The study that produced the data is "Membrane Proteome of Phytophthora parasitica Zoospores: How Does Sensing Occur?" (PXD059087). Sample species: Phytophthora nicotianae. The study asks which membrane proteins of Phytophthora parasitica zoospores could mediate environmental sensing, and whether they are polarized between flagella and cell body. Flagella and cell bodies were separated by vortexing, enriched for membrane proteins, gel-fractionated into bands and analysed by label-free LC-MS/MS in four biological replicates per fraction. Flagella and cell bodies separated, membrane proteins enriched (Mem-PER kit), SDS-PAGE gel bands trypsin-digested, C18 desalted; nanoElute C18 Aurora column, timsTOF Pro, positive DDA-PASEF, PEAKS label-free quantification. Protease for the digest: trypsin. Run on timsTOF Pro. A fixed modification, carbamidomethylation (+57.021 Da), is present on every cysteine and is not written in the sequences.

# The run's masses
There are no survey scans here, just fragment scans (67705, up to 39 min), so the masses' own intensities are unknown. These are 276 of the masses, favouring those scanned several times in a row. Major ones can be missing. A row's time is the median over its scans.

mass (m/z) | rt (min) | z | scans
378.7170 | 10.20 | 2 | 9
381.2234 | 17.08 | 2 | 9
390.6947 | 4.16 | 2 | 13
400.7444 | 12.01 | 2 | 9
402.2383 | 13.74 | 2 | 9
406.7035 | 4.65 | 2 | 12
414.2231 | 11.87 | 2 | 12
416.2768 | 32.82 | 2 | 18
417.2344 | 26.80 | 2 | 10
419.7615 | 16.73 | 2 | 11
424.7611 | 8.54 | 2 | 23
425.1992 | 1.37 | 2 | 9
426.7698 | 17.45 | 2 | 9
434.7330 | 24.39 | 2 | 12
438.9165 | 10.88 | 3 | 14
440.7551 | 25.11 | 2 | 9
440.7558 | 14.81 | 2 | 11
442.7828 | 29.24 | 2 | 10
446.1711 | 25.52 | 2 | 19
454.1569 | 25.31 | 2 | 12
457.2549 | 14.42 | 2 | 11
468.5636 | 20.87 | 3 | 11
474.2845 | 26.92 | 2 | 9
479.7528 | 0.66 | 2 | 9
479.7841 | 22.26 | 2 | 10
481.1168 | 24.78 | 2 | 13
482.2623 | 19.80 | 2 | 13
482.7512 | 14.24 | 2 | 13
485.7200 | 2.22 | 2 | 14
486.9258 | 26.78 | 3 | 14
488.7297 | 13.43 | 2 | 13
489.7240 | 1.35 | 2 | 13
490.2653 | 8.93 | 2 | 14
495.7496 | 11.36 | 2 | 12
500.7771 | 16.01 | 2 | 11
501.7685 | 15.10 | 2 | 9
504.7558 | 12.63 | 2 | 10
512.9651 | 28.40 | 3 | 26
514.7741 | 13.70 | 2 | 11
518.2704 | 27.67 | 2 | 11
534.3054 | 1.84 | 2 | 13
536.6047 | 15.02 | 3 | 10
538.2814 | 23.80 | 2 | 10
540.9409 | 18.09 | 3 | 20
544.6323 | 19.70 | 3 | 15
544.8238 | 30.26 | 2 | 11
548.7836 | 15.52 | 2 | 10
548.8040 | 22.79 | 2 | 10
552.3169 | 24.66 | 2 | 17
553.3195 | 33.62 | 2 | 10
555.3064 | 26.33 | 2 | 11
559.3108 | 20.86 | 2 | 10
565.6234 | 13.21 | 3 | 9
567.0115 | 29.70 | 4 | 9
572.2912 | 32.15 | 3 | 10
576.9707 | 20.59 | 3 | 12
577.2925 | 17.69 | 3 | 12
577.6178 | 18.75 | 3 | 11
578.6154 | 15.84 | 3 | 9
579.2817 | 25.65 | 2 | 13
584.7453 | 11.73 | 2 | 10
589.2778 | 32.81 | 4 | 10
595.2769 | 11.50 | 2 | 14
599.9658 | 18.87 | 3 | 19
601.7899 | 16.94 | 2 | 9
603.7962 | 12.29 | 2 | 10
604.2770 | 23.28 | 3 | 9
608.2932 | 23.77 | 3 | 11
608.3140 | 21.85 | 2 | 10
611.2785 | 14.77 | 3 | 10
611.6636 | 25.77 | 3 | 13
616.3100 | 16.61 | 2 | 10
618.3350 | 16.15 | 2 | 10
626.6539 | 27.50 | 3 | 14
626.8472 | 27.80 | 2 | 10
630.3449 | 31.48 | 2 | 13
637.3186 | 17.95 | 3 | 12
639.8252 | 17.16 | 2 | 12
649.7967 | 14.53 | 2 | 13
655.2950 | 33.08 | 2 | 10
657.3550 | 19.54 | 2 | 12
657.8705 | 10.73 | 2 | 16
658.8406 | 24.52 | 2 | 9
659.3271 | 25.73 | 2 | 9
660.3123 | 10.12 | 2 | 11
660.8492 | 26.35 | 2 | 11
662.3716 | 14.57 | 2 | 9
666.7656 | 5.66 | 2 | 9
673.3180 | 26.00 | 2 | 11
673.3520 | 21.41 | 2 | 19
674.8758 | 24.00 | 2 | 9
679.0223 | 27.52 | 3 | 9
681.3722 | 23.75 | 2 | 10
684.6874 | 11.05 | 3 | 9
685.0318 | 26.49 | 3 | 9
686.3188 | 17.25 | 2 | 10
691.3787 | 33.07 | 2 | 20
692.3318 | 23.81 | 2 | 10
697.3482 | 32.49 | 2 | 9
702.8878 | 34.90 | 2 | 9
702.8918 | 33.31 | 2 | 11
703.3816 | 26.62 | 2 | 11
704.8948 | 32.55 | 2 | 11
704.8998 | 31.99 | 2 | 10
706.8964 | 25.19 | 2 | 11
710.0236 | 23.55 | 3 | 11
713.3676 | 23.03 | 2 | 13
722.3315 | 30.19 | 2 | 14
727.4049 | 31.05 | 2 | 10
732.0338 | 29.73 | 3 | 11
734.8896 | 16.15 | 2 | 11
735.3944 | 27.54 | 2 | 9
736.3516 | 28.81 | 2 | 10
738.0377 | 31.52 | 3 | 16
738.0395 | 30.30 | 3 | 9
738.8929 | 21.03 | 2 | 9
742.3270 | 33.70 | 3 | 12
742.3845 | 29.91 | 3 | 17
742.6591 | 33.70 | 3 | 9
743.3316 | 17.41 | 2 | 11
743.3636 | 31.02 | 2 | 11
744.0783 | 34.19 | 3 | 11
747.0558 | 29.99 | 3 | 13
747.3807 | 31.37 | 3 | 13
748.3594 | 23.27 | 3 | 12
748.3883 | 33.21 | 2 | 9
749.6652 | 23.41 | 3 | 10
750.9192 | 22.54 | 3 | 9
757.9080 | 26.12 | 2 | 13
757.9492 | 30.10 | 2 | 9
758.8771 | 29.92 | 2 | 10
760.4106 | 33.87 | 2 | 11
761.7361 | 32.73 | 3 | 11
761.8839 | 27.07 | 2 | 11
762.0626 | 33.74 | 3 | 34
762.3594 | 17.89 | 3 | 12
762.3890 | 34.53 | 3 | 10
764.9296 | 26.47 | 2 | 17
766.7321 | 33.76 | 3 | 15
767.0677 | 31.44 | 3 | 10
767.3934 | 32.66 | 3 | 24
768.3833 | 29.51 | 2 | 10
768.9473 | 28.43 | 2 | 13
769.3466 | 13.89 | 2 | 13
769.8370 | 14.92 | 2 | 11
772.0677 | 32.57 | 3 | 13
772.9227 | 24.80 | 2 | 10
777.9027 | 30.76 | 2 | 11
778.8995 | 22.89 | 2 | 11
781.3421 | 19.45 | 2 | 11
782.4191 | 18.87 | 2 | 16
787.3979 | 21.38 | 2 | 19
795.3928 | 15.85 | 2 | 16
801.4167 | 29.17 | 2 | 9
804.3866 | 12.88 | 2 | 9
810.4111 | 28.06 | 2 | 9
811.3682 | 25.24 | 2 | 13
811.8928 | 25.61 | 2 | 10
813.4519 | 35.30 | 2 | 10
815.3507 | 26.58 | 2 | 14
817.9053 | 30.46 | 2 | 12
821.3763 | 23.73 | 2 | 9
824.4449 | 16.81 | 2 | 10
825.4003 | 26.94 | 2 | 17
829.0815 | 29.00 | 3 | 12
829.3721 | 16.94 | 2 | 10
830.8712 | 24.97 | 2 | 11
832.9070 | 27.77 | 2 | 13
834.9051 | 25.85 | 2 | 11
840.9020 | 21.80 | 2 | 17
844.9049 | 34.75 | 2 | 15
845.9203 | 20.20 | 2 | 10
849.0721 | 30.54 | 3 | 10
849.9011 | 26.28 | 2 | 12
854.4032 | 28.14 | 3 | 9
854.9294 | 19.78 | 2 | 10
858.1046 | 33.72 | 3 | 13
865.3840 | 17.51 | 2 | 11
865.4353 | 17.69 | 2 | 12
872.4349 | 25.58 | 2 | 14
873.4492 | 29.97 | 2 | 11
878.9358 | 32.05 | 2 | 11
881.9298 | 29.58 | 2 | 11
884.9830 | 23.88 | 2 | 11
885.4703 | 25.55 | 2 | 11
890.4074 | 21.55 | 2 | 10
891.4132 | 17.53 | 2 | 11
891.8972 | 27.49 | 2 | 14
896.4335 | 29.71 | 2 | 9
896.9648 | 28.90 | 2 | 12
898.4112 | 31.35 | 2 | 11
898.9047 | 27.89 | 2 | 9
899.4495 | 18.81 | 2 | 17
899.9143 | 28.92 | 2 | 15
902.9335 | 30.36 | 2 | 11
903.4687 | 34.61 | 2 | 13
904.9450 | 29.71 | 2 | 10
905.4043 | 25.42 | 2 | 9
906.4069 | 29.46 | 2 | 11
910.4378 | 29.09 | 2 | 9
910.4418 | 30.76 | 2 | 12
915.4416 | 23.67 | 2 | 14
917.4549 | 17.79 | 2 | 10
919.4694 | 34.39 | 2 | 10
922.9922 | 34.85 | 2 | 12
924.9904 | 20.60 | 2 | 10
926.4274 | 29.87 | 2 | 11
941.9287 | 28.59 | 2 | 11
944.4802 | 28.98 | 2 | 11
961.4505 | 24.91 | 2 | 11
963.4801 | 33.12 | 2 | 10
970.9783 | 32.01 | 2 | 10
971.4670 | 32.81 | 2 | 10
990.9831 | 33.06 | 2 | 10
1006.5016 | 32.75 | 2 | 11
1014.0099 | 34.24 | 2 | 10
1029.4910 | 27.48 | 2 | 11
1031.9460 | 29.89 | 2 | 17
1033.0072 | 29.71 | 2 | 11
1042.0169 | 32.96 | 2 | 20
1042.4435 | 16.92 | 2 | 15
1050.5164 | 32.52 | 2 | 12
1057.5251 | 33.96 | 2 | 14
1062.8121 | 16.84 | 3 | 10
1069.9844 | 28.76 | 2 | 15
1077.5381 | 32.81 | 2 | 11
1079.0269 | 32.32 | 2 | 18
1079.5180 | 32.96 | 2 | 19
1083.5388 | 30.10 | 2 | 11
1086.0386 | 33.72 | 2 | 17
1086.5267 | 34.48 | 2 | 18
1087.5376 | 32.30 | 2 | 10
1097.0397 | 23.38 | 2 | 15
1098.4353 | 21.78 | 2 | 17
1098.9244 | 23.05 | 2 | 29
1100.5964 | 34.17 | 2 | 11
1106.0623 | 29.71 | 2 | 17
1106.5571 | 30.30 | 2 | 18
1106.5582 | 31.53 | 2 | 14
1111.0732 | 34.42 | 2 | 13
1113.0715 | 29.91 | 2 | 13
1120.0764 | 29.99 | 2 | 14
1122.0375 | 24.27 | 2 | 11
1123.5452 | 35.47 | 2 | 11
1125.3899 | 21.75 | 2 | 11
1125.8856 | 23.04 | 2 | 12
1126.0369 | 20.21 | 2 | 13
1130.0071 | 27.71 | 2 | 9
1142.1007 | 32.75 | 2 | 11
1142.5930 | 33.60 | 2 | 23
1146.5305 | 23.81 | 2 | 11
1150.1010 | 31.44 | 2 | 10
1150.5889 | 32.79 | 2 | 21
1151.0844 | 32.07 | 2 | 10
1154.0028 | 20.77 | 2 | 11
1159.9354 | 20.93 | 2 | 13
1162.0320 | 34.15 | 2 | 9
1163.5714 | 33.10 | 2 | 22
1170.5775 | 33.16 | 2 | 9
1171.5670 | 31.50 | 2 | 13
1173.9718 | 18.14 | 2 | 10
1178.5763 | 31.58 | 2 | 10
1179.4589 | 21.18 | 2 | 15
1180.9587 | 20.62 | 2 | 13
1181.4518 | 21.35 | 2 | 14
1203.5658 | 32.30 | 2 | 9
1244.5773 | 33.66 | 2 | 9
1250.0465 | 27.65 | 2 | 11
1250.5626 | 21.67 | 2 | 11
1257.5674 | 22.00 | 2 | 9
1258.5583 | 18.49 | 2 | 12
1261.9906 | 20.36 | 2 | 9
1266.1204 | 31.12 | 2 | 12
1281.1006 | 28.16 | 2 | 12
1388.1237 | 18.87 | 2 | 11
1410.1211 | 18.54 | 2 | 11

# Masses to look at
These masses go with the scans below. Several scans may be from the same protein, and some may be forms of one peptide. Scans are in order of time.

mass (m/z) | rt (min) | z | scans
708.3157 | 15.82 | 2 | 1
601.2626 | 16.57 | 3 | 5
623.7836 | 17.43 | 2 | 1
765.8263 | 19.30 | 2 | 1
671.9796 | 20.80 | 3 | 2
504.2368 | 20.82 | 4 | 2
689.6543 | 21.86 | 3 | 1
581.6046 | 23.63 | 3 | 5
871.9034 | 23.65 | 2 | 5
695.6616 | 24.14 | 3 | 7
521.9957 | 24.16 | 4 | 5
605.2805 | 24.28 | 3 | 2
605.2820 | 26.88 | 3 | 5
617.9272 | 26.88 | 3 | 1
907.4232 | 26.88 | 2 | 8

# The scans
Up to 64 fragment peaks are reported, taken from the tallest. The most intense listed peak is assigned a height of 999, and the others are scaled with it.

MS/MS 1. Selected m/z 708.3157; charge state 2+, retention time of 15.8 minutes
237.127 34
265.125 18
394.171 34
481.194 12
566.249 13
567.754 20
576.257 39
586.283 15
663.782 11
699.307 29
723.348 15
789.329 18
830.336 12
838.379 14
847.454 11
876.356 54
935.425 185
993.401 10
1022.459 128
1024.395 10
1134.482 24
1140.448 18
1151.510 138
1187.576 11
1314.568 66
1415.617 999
Fragment assignments: a2 237.127 | b4 481.194 | y9²⁺ 576.257 | y4 586.283 | parent-H2O²⁺ 699.307 | y5 723.348 | b7 830.336 | y6 838.379 | y7 935.425 | b8 993.401 | y8 1022.459 | y9-NH3 1134.482 | b9 1140.448 | y9 1151.510 | y10 1314.568 | parent 1415.617
Possible peptides: {"TYESPDHYFEK": "99%"}
Protein: Cytochrome b-c1 complex subunit Rieske, mitochondrial (AM587_10011233, W2M1B7)

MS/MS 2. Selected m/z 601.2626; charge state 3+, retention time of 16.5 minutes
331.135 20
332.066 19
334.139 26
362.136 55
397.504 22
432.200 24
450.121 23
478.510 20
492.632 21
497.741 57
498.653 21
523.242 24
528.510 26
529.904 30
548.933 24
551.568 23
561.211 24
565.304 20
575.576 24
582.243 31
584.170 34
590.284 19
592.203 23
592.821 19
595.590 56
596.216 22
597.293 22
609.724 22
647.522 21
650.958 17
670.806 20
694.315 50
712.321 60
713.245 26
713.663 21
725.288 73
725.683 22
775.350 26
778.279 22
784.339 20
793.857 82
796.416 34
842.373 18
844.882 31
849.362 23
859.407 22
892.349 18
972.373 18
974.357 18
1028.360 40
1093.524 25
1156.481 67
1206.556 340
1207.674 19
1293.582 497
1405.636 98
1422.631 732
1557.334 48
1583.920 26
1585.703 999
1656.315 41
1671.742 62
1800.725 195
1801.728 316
Fragment assignments: b3-H2O 362.136 | y7²⁺ 497.741 | parent-NH3³⁺ 595.590 | b5 596.216 | y12-H2O²⁺ 784.339 | y9 1206.556 | y10 1293.582 | y11 1422.631 | y12 1585.703
Possible peptides: {"DTYESPDHYFEKDR": "30%"}
Protein: Cytochrome b-c1 complex subunit Rieske, mitochondrial (AM587_10011233, W2M1B7), if the peptide is right

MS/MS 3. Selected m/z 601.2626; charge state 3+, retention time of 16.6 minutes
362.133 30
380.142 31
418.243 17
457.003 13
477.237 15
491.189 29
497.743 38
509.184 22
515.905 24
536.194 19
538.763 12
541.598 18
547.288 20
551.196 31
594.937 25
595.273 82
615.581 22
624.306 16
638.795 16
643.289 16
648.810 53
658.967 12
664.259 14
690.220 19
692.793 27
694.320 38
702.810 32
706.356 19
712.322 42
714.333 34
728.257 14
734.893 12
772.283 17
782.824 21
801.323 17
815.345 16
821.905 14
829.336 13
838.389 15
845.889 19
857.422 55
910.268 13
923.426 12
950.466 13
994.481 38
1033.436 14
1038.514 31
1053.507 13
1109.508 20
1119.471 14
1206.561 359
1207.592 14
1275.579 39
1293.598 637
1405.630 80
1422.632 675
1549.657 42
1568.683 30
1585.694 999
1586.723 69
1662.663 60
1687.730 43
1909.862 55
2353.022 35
Fragment assignments: b3-H2O 362.133 | b3 380.142 | y3 418.243 | b4-H2O 491.189 | y7²⁺ 497.743 | b4 509.184 | y4 547.288 | y9-NH3²⁺ 595.273 | y10-NH3²⁺ 638.795 | y11-H2O²⁺ 702.810 | y6 857.422 | y7 994.481 | y8 1109.508 | y9 1206.561 | y10-H2O 1275.579 | y10 1293.598 | y11-NH3 1405.630 | y11 1422.632 | y12-NH3 1568.683 | y12 1585.694
Possible peptides: {"DTYESPDHYFEKDR": "99%"}
Protein: Cytochrome b-c1 complex subunit Rieske, mitochondrial (AM587_10011233, W2M1B7)

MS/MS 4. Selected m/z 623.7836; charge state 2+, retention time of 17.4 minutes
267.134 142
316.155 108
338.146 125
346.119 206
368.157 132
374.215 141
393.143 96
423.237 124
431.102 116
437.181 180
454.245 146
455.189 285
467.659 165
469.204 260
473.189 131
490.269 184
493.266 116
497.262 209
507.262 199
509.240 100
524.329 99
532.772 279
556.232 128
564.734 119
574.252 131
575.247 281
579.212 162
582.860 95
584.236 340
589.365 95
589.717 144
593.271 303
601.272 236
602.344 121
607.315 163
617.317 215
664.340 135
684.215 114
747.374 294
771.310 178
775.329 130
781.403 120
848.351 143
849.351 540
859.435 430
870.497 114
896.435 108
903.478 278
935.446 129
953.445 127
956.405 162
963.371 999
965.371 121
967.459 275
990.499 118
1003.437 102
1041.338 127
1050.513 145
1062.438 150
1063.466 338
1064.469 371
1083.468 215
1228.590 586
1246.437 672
Fragment assignments: y3 368.157 | y4-H2O 437.181 | y4 455.189 | y5 584.236 | y7 848.351 | y8 963.371 | y9 1062.438
Possible peptides: {"ALVDTYESPDH": "99%"}
Protein: Cytochrome b-c1 complex subunit Rieske, mitochondrial (AM587_10011233, W2M1B7)

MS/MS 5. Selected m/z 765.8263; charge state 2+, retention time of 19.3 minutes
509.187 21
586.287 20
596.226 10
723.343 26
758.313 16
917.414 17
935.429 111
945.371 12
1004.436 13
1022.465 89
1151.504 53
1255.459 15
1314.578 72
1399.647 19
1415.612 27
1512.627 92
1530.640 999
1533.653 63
Relative to scan 1, this peptide measures about 115.02 Da heavier. The peaks in common include that scan's y4, y5, y7, y8, y9 and y10. Moved by the same mass: that scan's b4 to 596.226 (b5 here), b7 to 945.371 (b8 here).
Fragment assignments: b4 509.187 | y4 586.287 | b5 596.226 | y5 723.343 | y7-H2O 917.414 | y7 935.429 | b8 945.371 | y8-H2O 1004.436 | y8 1022.465 | y9 1151.504 | y10 1314.578 | y11 1415.612 | parent 1530.640
Possible peptides: {"DTYESPDHYFEK": "99%"}
Protein: Cytochrome b-c1 complex subunit Rieske, mitochondrial (AM587_10011233, W2M1B7)

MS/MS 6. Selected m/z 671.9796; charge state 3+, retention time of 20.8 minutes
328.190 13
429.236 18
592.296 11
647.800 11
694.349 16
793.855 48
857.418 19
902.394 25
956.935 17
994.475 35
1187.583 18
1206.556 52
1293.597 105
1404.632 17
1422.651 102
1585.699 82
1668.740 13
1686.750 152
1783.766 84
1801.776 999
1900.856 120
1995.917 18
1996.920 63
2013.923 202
Against scan 3, this peptide measures about 212.15 Da heavier. Recurring here: scan 3's y6, y7, y9, y10, y11 and y12. Shifted by that mass: scan 3's b3 to 592.296 (b5 here).
Fragment assignments: b3 328.190 | b4 429.236 | b5 592.296 | y5 694.349 | y6 857.418 | y7 994.475 | y9 1206.556 | y10 1293.597 | y11-H2O 1404.632 | y11 1422.651 | y12 1585.699 | y13-H2O 1668.740 | y13 1686.750 | y14-H2O 1783.766 | y14 1801.776 | y15 1900.856 | parent 2013.923
Possible peptides: {"LVDTYESPDHYFEKDR": "99%"}
Protein: Cytochrome b-c1 complex subunit Rieske, mitochondrial (AM587_10011233, W2M1B7)

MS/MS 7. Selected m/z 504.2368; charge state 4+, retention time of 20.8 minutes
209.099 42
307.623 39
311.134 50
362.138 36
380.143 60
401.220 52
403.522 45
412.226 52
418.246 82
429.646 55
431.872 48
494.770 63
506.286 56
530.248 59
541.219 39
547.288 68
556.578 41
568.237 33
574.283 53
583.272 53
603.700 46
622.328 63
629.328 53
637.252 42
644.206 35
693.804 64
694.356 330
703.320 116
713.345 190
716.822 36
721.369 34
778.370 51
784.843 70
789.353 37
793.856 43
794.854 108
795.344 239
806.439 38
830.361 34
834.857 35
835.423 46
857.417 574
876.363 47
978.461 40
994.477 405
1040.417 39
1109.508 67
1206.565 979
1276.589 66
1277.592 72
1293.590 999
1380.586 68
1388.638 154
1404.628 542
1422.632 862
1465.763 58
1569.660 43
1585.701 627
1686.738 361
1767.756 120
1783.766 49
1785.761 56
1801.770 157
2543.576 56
Same neutral mass as scan 6, at another charge and at about the same time. The peaks in common include scan 6's y6, y7, y9, y10, y11, y12, y13 and y14.
Fragment assignments: y3-NH3 401.220 | y3 418.246 | y10³⁺ 431.872 | y4-NH3 530.248 | y4 547.288 | b5-H2O 574.283 | y5 694.356 | b6-H2O 703.320 | y12-NH3²⁺ 784.843 | y13-H2O²⁺ 834.857 | y6 857.417 | y7 994.477 | y8 1109.508 | y9 1206.565 | y10-NH3 1276.589 | y10-NH3 13C 1277.592 | y10 1293.590 | y11-H2O 1404.628 | y11 1422.632 | y12 1585.701 | y13 1686.738 | y14-H2O 1783.766 | y14 1801.770
Possible peptides: {"LVDTYESPDHYFEKDR": "99%"}
Protein: Cytochrome b-c1 complex subunit Rieske, mitochondrial (AM587_10011233, W2M1B7)

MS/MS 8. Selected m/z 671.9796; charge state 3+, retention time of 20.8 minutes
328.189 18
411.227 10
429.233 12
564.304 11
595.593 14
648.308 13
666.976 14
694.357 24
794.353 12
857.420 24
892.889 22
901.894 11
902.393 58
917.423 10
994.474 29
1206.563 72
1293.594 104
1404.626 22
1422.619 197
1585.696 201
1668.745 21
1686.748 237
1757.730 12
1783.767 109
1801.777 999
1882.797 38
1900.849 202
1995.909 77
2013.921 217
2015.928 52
The same precursor as scan 6 and at about the same time. Recurring here: scan 6's y6, y7, y9, y10, y12, y13, y14 and y15.
Fragment assignments: b3 328.189 | b4-H2O 411.227 | b4 429.233 | y5 694.357 | y6 857.420 | y14-NH3²⁺ 892.889 | y7 994.474 | y9 1206.563 | y10 1293.594 | y11-H2O 1404.626 | y12 1585.696 | y13-H2O 1668.745 | y13 1686.748 | y14-H2O 1783.767 | y14 1801.777 | y15 1900.849 | parent 2013.921
Possible peptides: {"LVDTYESPDHYFEKDR": "99%"}
Protein: Cytochrome b-c1 complex subunit Rieske, mitochondrial (AM587_10011233, W2M1B7)

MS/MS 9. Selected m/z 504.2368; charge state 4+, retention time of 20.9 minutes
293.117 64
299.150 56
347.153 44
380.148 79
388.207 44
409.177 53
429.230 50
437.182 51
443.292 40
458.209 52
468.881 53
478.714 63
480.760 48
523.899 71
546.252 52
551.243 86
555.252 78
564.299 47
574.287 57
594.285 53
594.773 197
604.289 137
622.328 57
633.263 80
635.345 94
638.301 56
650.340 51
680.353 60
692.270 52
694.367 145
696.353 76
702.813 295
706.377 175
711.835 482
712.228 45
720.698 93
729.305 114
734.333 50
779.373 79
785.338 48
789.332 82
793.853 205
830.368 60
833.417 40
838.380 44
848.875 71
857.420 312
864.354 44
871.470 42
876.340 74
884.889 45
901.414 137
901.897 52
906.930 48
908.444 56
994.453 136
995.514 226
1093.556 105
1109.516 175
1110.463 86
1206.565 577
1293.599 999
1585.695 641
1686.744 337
Same precursor as scan 7 and at about the same time. Shared peaks include scan 7's y5, y6, y8, y9, y10, y12 and y13.
Fragment assignments: internal-YE 293.117 | internal-DTY 380.148 | b4 429.230 | internal-SPDH 437.182 | y8-H2O²⁺ 546.252 | y8²⁺ 555.252 | b5-H2O 574.287 | y9-H2O²⁺ 594.773 | y10-H2O²⁺ 638.301 | y5 694.367 | y11-H2O²⁺ 702.813 | y11²⁺ 711.835 | b12²⁺ 734.333 | y6 857.420 | y8 1109.516 | y9 1206.565 | y10 1293.599 | y12 1585.695 | y13 1686.744
Possible peptides: {"LVDTYESPDHYFEKDR": "85%"}
Protein: Cytochrome b-c1 complex subunit Rieske, mitochondrial (AM587_10011233, W2M1B7)

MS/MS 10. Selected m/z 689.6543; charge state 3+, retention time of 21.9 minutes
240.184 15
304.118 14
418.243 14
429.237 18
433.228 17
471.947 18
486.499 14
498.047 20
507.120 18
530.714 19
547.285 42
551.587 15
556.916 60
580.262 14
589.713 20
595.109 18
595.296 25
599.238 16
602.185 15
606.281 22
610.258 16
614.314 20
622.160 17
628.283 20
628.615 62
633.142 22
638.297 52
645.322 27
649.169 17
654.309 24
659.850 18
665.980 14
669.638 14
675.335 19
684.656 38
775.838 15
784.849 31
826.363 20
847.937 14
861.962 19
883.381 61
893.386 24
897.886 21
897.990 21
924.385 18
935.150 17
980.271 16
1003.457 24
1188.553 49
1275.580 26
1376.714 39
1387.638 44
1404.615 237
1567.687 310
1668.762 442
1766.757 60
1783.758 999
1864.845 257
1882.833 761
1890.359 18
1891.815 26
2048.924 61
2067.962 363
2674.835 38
Relative to scan 4, the neutral mass is about 820.39 Da heavier. Shifted by that mass: that scan's y3 to 1188.553 (y9 here), y4 to 1275.580 (y10 here), y5 to 1404.615 (y11 here), y8 to 1783.758 (y14 here), y9 to 1882.833 (y15 here).
Fragment assignments: y3 418.243 | internal-LVDT 429.237 | y4 547.285 | y15³⁺ 628.283 | y10²⁺ 638.297 | b6-H2O 645.322 | y16³⁺ 665.980 | y12-NH3²⁺ 775.838 | y13-NH3²⁺ 826.363 | y14-H2O²⁺ 883.381 | y9 1188.553 | y10 1275.580 | y11 1404.615 | y12 1567.687 | y14-NH3 1766.757 | y14 1783.758 | y15-H2O 1864.845 | y15 1882.833
Possible peptides: {"ALVDTYESPD[Dehydrated]HYFEKDR": "80%"}
Protein: Cytochrome b-c1 complex subunit Rieske, mitochondrial (AM587_10011233, W2M1B7), if the peptide is right

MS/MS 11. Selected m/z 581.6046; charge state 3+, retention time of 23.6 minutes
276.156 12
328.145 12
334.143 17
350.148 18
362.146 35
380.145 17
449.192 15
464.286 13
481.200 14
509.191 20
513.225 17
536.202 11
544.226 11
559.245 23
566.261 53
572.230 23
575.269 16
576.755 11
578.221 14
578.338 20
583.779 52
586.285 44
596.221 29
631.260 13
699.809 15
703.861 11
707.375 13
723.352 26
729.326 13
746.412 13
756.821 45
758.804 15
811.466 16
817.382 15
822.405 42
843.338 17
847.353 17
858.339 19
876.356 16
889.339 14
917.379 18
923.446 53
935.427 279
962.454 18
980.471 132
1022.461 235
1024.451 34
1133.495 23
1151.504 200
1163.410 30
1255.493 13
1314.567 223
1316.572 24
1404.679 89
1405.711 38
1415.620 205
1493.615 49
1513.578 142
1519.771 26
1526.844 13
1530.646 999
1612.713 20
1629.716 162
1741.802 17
Relative to scan 5, the neutral mass is about 212.15 Da heavier. The peaks in common include that scan's y4, y5, y7, y8, y9, y10 and y11.
Fragment assignments: y2 276.156 | internal-PDH 350.148 | internal-DTY 380.145 | internal-DTYE 509.191 | y4 586.285 | y5 723.352 | y12-H2O²⁺ 756.821 | y7 935.427 | y8 1022.461 | y9-H2O 1133.495 | y9 1151.504 | y10 1314.567 | y11 1415.620 | y12 1530.646 | y13 1629.716
Possible peptides: {"LVDTYESPDHYFEK": "99%"}
Protein: Cytochrome b-c1 complex subunit Rieske, mitochondrial (AM587_10011233, W2M1B7)

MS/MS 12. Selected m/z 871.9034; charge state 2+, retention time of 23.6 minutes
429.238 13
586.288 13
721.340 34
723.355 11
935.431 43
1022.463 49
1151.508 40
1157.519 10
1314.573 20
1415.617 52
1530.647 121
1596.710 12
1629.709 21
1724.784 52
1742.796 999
The same neutral mass as scan 11, in a different charge state and at about the same time. Recurring here: scan 11's y5, y7, y8, y9, y10, y11, y12 and y13.
Fragment assignments: b4 429.238 | y4 586.288 | b6 721.340 | y5 723.355 | y7 935.431 | y8 1022.463 | y9 1151.508 | b10 1157.519 | y10 1314.573 | y11 1415.617 | y12 1530.647 | b13 1596.710 | y13 1629.709 | parent 1742.796
Possible peptides: {"LVDTYESPDHYFEK": "99%"}
Protein: Cytochrome b-c1 complex subunit Rieske, mitochondrial (AM587_10011233, W2M1B7)

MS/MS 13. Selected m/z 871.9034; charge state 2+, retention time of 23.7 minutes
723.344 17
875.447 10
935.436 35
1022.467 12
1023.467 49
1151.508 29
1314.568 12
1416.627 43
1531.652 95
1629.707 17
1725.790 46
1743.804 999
The same precursor as scan 12 and at about the same time. Shared peaks include that scan's y5, y7, y8, y9, y10 and y13.
Fragment assignments: y5 723.344 | y7 935.436 | y8 1022.467 | y9 1151.508 | y10 1314.568 | y13 1629.707
Possible peptides: {"LVDTYESPDHYFEK": "90%"}
Protein: Cytochrome b-c1 complex subunit Rieske, mitochondrial (AM587_10011233, W2M1B7)

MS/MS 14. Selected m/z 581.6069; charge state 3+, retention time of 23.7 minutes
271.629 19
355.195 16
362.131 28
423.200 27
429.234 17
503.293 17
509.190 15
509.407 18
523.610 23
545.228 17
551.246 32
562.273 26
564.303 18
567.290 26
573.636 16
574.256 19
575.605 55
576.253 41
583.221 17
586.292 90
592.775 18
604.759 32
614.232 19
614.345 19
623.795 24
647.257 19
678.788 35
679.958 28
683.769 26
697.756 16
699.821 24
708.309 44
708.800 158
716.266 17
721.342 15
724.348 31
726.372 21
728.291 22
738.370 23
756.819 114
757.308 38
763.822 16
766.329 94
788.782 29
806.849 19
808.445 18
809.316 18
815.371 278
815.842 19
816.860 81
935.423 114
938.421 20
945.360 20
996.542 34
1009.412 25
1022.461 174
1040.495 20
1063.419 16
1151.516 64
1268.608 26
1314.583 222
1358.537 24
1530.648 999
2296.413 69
The same neutral mass as scan 12, in a different charge state and at about the same time. Shared peaks include that scan's b4, b6, y4, y7, y8, y9, y10 and y12.
Fragment assignments: b4 429.234 | internal-DTYE 509.190 | parent-H2O³⁺ 575.605 | y9²⁺ 576.253 | y4 586.292 | y11²⁺ 708.309 | b6 721.342 | y12-H2O²⁺ 756.819 | y12-NH3²⁺ 757.308 | y13-NH3²⁺ 806.849 | y13²⁺ 815.371 | y7 935.423 | y8 1022.461 | y9 1151.516 | y10 1314.583 | y12 1530.648
Possible peptides: {"LVDTYESPDHYFEK": "99%"}
Protein: Cytochrome b-c1 complex subunit Rieske, mitochondrial (AM587_10011233, W2M1B7)

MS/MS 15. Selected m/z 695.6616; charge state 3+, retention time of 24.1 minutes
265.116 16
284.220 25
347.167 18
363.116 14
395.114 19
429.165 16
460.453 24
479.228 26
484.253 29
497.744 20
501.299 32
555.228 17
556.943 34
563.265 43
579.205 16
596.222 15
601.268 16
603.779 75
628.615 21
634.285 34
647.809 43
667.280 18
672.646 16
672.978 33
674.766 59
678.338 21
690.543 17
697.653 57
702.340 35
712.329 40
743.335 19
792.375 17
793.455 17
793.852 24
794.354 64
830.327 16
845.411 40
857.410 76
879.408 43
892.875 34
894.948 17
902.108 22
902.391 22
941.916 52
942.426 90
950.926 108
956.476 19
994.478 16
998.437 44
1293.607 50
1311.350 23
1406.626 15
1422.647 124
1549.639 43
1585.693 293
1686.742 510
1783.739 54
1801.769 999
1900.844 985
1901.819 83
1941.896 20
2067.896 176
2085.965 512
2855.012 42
Against scan 7, this peptide measures about 71.04 Da heavier. The peaks in common include scan 7's y6, y7, y10, y11, y12, y13 and y14.
Fragment assignments: internal-ESPD 429.165 | y7²⁺ 497.744 | y9²⁺ 603.779 | y15³⁺ 634.285 | b7 792.375 | y6 857.410 | b8 879.408 | y14-NH3²⁺ 892.875 | y15-H2O²⁺ 941.916 | y15-NH3²⁺ 942.426 | y15²⁺ 950.926 | y7 994.478 | y10 1293.607 | y11 1422.647 | y12 1585.693 | y13 1686.742 | y14-H2O 1783.739 | y14 1801.769 | y15 1900.844
Possible peptides: {"ALVDTYESPDHYFEKDR": "99%"}
Protein: Cytochrome b-c1 complex subunit Rieske, mitochondrial (AM587_10011233, W2M1B7)

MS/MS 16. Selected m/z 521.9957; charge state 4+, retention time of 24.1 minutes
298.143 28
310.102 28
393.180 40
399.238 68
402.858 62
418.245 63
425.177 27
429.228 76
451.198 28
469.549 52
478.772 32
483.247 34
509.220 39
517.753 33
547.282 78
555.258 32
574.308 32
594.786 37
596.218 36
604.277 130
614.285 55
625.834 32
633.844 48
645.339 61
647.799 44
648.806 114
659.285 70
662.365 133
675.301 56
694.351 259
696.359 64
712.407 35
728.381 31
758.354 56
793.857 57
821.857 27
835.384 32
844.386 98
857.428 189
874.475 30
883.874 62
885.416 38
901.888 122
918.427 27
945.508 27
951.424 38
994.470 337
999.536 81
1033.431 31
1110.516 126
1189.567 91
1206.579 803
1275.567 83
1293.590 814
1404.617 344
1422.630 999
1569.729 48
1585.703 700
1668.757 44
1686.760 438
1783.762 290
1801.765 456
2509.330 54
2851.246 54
The same neutral mass as scan 15, at another charge and at about the same time. Recurring here: scan 15's y6, y7, y10, y11, y12, y13 and y14.
Fragment assignments: y9³⁺ 402.858 | y3 418.245 | y14⁴⁺ 451.198 | y4 547.282 | y8²⁺ 555.258 | y9-H2O²⁺ 594.786 | y5 694.351 | y6 857.428 | y7 994.470 | y10-H2O 1275.567 | y10 1293.590 | y11-H2O 1404.617 | y11 1422.630 | y12 1585.703 | y13-H2O 1668.757 | y13 1686.760 | y14-H2O 1783.762 | y14 1801.765
Possible peptides: {"ALVDTYESPDHYFEKDR": "99%"}
Protein: Cytochrome b-c1 complex subunit Rieske, mitochondrial (AM587_10011233, W2M1B7)

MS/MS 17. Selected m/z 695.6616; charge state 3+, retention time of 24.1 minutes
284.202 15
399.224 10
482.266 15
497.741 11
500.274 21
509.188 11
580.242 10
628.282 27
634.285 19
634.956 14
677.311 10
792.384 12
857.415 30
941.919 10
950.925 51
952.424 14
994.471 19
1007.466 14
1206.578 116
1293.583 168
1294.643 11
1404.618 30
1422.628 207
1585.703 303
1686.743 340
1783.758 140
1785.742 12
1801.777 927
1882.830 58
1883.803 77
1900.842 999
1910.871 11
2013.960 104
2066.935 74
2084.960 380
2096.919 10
The same precursor as scan 15 and at about the same time. The peaks in common include that scan's y10, y11, y12, y13, y14, y15, y15²⁺ and y15³⁺.
Fragment assignments: b3 284.202 | b4 399.224 | b5-H2O 482.266 | y7²⁺ 497.741 | b5 500.274 | internal-DTYE 509.188 | y15³⁺ 634.285 | b7 792.384 | y6 857.415 | y15-H2O²⁺ 941.919 | y15²⁺ 950.925 | y7 994.471 | y16²⁺ 1007.466 | y10 1293.583 | y11-H2O 1404.618 | y11 1422.628 | y12 1585.703 | y13 1686.743 | y14-H2O 1783.758 | y14 1801.777 | y15-H2O 1882.830 | y15-NH3 1883.803 | y15 1900.842 | b16 1910.871 | parent 2084.960
Possible peptides: {"ALVDTYESPDHYFEKDR": "99%"}
Protein: Cytochrome b-c1 complex subunit Rieske, mitochondrial (AM587_10011233, W2M1B7)

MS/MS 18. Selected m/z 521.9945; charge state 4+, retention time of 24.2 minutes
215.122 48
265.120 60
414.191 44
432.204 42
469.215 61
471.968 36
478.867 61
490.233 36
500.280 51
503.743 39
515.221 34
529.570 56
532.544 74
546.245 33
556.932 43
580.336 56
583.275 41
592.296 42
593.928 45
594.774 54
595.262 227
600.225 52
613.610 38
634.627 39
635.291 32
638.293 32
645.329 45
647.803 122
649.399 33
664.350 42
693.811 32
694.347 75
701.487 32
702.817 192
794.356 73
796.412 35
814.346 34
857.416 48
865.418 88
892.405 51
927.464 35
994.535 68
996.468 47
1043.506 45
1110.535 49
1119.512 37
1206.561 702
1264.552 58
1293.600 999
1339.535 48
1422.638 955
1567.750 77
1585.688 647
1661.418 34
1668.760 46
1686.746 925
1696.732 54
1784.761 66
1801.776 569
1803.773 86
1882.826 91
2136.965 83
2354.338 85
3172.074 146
Same precursor as scan 16 and at about the same time. Shared peaks include scan 16's y5, y6, y10, y11, y12, y13 and y14.
Fragment assignments: internal-TY 265.120 | b5 500.280 | y8-H2O²⁺ 546.245 | y9-H2O²⁺ 594.774 | y9-NH3²⁺ 595.262 | y10-H2O²⁺ 638.293 | b6-H2O 645.329 | y5 694.347 | y11-H2O²⁺ 702.817 | y6 857.416 | y9 1206.561 | y10 1293.600 | y11 1422.638 | y12 1585.688 | y13-H2O 1668.760 | y13 1686.746 | y14-NH3 1784.761 | y14 1801.776 | y15-H2O 1882.826
Possible peptides: {"ALVDTYESPDHYFEKDR": "99%"}
Protein: Cytochrome b-c1 complex subunit Rieske, mitochondrial (AM587_10011233, W2M1B7)

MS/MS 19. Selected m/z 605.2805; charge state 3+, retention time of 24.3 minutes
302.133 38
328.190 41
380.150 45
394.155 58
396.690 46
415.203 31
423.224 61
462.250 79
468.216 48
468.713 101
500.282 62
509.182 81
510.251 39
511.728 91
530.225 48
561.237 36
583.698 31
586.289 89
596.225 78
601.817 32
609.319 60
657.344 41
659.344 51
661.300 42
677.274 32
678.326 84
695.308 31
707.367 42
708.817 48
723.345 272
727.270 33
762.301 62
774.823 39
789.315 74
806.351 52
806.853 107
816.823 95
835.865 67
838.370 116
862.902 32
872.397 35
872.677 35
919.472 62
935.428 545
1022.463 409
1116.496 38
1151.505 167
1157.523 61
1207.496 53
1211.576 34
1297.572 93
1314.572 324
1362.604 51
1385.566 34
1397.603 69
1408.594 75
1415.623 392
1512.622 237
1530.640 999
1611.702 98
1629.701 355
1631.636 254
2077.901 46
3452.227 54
Compared with scan 14, the neutral mass is about 71.02 Da heavier. Recurring here: that scan's y4, y7, y8, y9, y10 and y12.
Fragment assignments: internal-LVD 328.190 | y3 423.224 | y7²⁺ 468.216 | y8²⁺ 511.728 | y4 586.289 | y5 723.345 | y13-H2O²⁺ 806.351 | y13-NH3²⁺ 806.853 | y6 838.370 | y14-H2O²⁺ 862.902 | y7 935.428 | y8 1022.463 | y9 1151.505 | y10 1314.572 | y11-H2O 1397.603 | y11 1415.623 | y12-H2O 1512.622 | y12 1530.640 | y13-H2O 1611.702 | y13 1629.701
Possible peptides: {"ALVDTYESPDHYFEK": "99%"}
Protein: Cytochrome b-c1 complex subunit Rieske, mitochondrial (AM587_10011233, W2M1B7)

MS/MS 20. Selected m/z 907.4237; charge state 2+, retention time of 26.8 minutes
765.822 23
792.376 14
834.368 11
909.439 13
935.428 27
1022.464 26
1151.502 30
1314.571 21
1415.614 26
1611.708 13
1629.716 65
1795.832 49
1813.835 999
Same neutral mass as scan 19, in a different charge state, but 3 min later. Shared peaks include scan 19's y7, y8, y9, y10, y11 and y13.
Fragment assignments: y12²⁺ 765.822 | b7 792.376 | b14²⁺ 834.368 | y7 935.428 | y8 1022.464 | y9 1151.502 | y10 1314.571 | y11 1415.614 | y13-H2O 1611.708 | y13 1629.716 | parent 1813.835
Possible peptides: {"ALVDTYESPDHYFEK": "99%"}
Protein: Cytochrome b-c1 complex subunit Rieske, mitochondrial (AM587_10011233, W2M1B7)

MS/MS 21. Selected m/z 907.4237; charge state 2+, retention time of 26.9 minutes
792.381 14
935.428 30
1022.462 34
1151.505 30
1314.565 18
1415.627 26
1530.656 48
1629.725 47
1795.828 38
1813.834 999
Same precursor as scan 20 and at about the same time. The peaks in common include scan 20's b7, y7, y8, y9, y10, y11 and y13.
Fragment assignments: b7 792.381 | y7 935.428 | y8 1022.462 | y9 1151.505 | y10 1314.565 | y11 1415.627 | y12 1530.656 | y13 1629.725 | parent 1813.834
Possible peptides: {"ALVDTYESPDHYFEK": "99%"}
Protein: Cytochrome b-c1 complex subunit Rieske, mitochondrial (AM587_10011233, W2M1B7)

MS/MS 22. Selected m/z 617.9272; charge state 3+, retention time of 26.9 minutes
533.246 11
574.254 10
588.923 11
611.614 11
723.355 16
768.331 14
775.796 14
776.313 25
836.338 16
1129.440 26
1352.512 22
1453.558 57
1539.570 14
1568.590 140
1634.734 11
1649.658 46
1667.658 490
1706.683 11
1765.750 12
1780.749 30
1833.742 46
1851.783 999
Fragment assignments: y5 723.355 | y12-H2O²⁺ 775.796 | b10 1129.440 | y10 1352.512 | y11 1453.558 | y12 1568.590 | y13-H2O 1649.658 | y13 1667.658 | y14 1780.749 | parent 1851.783
Possible peptides: {"ALVDTYESPDHYFEK and a calcium ion in place of two protons (+37.947 Da), position not fixed by the fragments": "40%"}
Protein: Cytochrome b-c1 complex subunit Rieske, mitochondrial (AM587_10011233, W2M1B7), if the peptide is right

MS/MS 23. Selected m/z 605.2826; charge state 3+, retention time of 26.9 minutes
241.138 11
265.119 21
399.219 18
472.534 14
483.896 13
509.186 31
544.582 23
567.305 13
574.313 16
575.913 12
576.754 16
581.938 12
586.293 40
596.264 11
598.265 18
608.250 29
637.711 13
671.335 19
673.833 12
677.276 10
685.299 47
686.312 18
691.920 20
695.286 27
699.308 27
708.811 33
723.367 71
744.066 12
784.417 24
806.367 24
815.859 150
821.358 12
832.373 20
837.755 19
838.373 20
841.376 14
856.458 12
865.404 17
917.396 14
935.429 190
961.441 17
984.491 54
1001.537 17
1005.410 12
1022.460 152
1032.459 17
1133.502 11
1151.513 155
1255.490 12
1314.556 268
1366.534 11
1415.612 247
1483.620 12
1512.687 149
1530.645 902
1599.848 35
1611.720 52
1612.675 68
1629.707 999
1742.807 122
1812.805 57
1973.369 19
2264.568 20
The same precursor as scan 19, but 3 min later. The peaks in common include scan 19's y6, y7, y8, y9, y10, y11, y12 and y13.
Fragment assignments: internal-TY 265.119 | b4 399.219 | internal-DTYE 509.186 | y4 586.293 | y11-H2O²⁺ 699.308 | y6-NH3 821.358 | y6 838.373 | y7 935.429 | y8 1022.460 | y9-H2O 1133.502 | y9 1151.513 | y10 1314.556 | y11 1415.612 | y12 1530.645 | y13-H2O 1611.720 | y13-NH3 1612.675 | y13 1629.707 | y14 1742.807
Possible peptides: {"ALVDTYESPDHYFEK": "99%"}
Protein: Cytochrome b-c1 complex subunit Rieske, mitochondrial (AM587_10011233, W2M1B7)

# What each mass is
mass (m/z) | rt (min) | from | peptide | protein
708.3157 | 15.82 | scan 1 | TYESPDHYFEK | Cytochrome b-c1 complex subunit Rieske, mitochondrial (W2M1B7)
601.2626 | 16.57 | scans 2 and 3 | DTYESPDHYFEKDR | Cytochrome b-c1 complex subunit Rieske, mitochondrial (W2M1B7)
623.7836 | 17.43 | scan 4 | ALVDTYESPDH | Cytochrome b-c1 complex subunit Rieske, mitochondrial (W2M1B7)
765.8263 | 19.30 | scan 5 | DTYESPDHYFEK | Cytochrome b-c1 complex subunit Rieske, mitochondrial (W2M1B7)
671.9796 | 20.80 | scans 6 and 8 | LVDTYESPDHYFEKDR | Cytochrome b-c1 complex subunit Rieske, mitochondrial (W2M1B7)
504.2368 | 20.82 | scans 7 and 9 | LVDTYESPDHYFEKDR | Cytochrome b-c1 complex subunit Rieske, mitochondrial (W2M1B7)
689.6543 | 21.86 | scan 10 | ALVDTYESPD[Dehydrated]HYFEKDR (uncertain) | Cytochrome b-c1 complex subunit Rieske, mitochondrial (W2M1B7), if the peptide is right
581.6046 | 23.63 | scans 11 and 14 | LVDTYESPDHYFEK | Cytochrome b-c1 complex subunit Rieske, mitochondrial (W2M1B7)
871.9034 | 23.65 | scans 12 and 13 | LVDTYESPDHYFEK | Cytochrome b-c1 complex subunit Rieske, mitochondrial (W2M1B7)
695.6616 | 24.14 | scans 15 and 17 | ALVDTYESPDHYFEKDR | Cytochrome b-c1 complex subunit Rieske, mitochondrial (W2M1B7)
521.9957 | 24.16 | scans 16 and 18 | ALVDTYESPDHYFEKDR | Cytochrome b-c1 complex subunit Rieske, mitochondrial (W2M1B7)
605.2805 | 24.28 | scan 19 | ALVDTYESPDHYFEK | Cytochrome b-c1 complex subunit Rieske, mitochondrial (W2M1B7)
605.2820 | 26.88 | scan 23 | ALVDTYESPDHYFEK | Cytochrome b-c1 complex subunit Rieske, mitochondrial (W2M1B7)
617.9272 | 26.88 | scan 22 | ALVDTYESPDHYFEK with a calcium ion in place of two protons (+37.947 Da) (unlocalised) (only a guess) | Cytochrome b-c1 complex subunit Rieske, mitochondrial (W2M1B7), if the peptide is right
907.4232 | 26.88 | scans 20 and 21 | ALVDTYESPDHYFEK | Cytochrome b-c1 complex subunit Rieske, mitochondrial (W2M1B7)

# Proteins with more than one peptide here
- Scans 1, 3, 4, 5, 6, 7, 8, 9, 11, 12, 13, 14, 15, 16, 17, 18, 19, 20, 21 and 23: 8 peptides of Cytochrome b-c1 complex subunit Rieske, mitochondrial (AM587_10011233, W2M1B7). These scans cover residues 27-43 of its 215 residues. Scans 2, 10 and 22 may belong here too.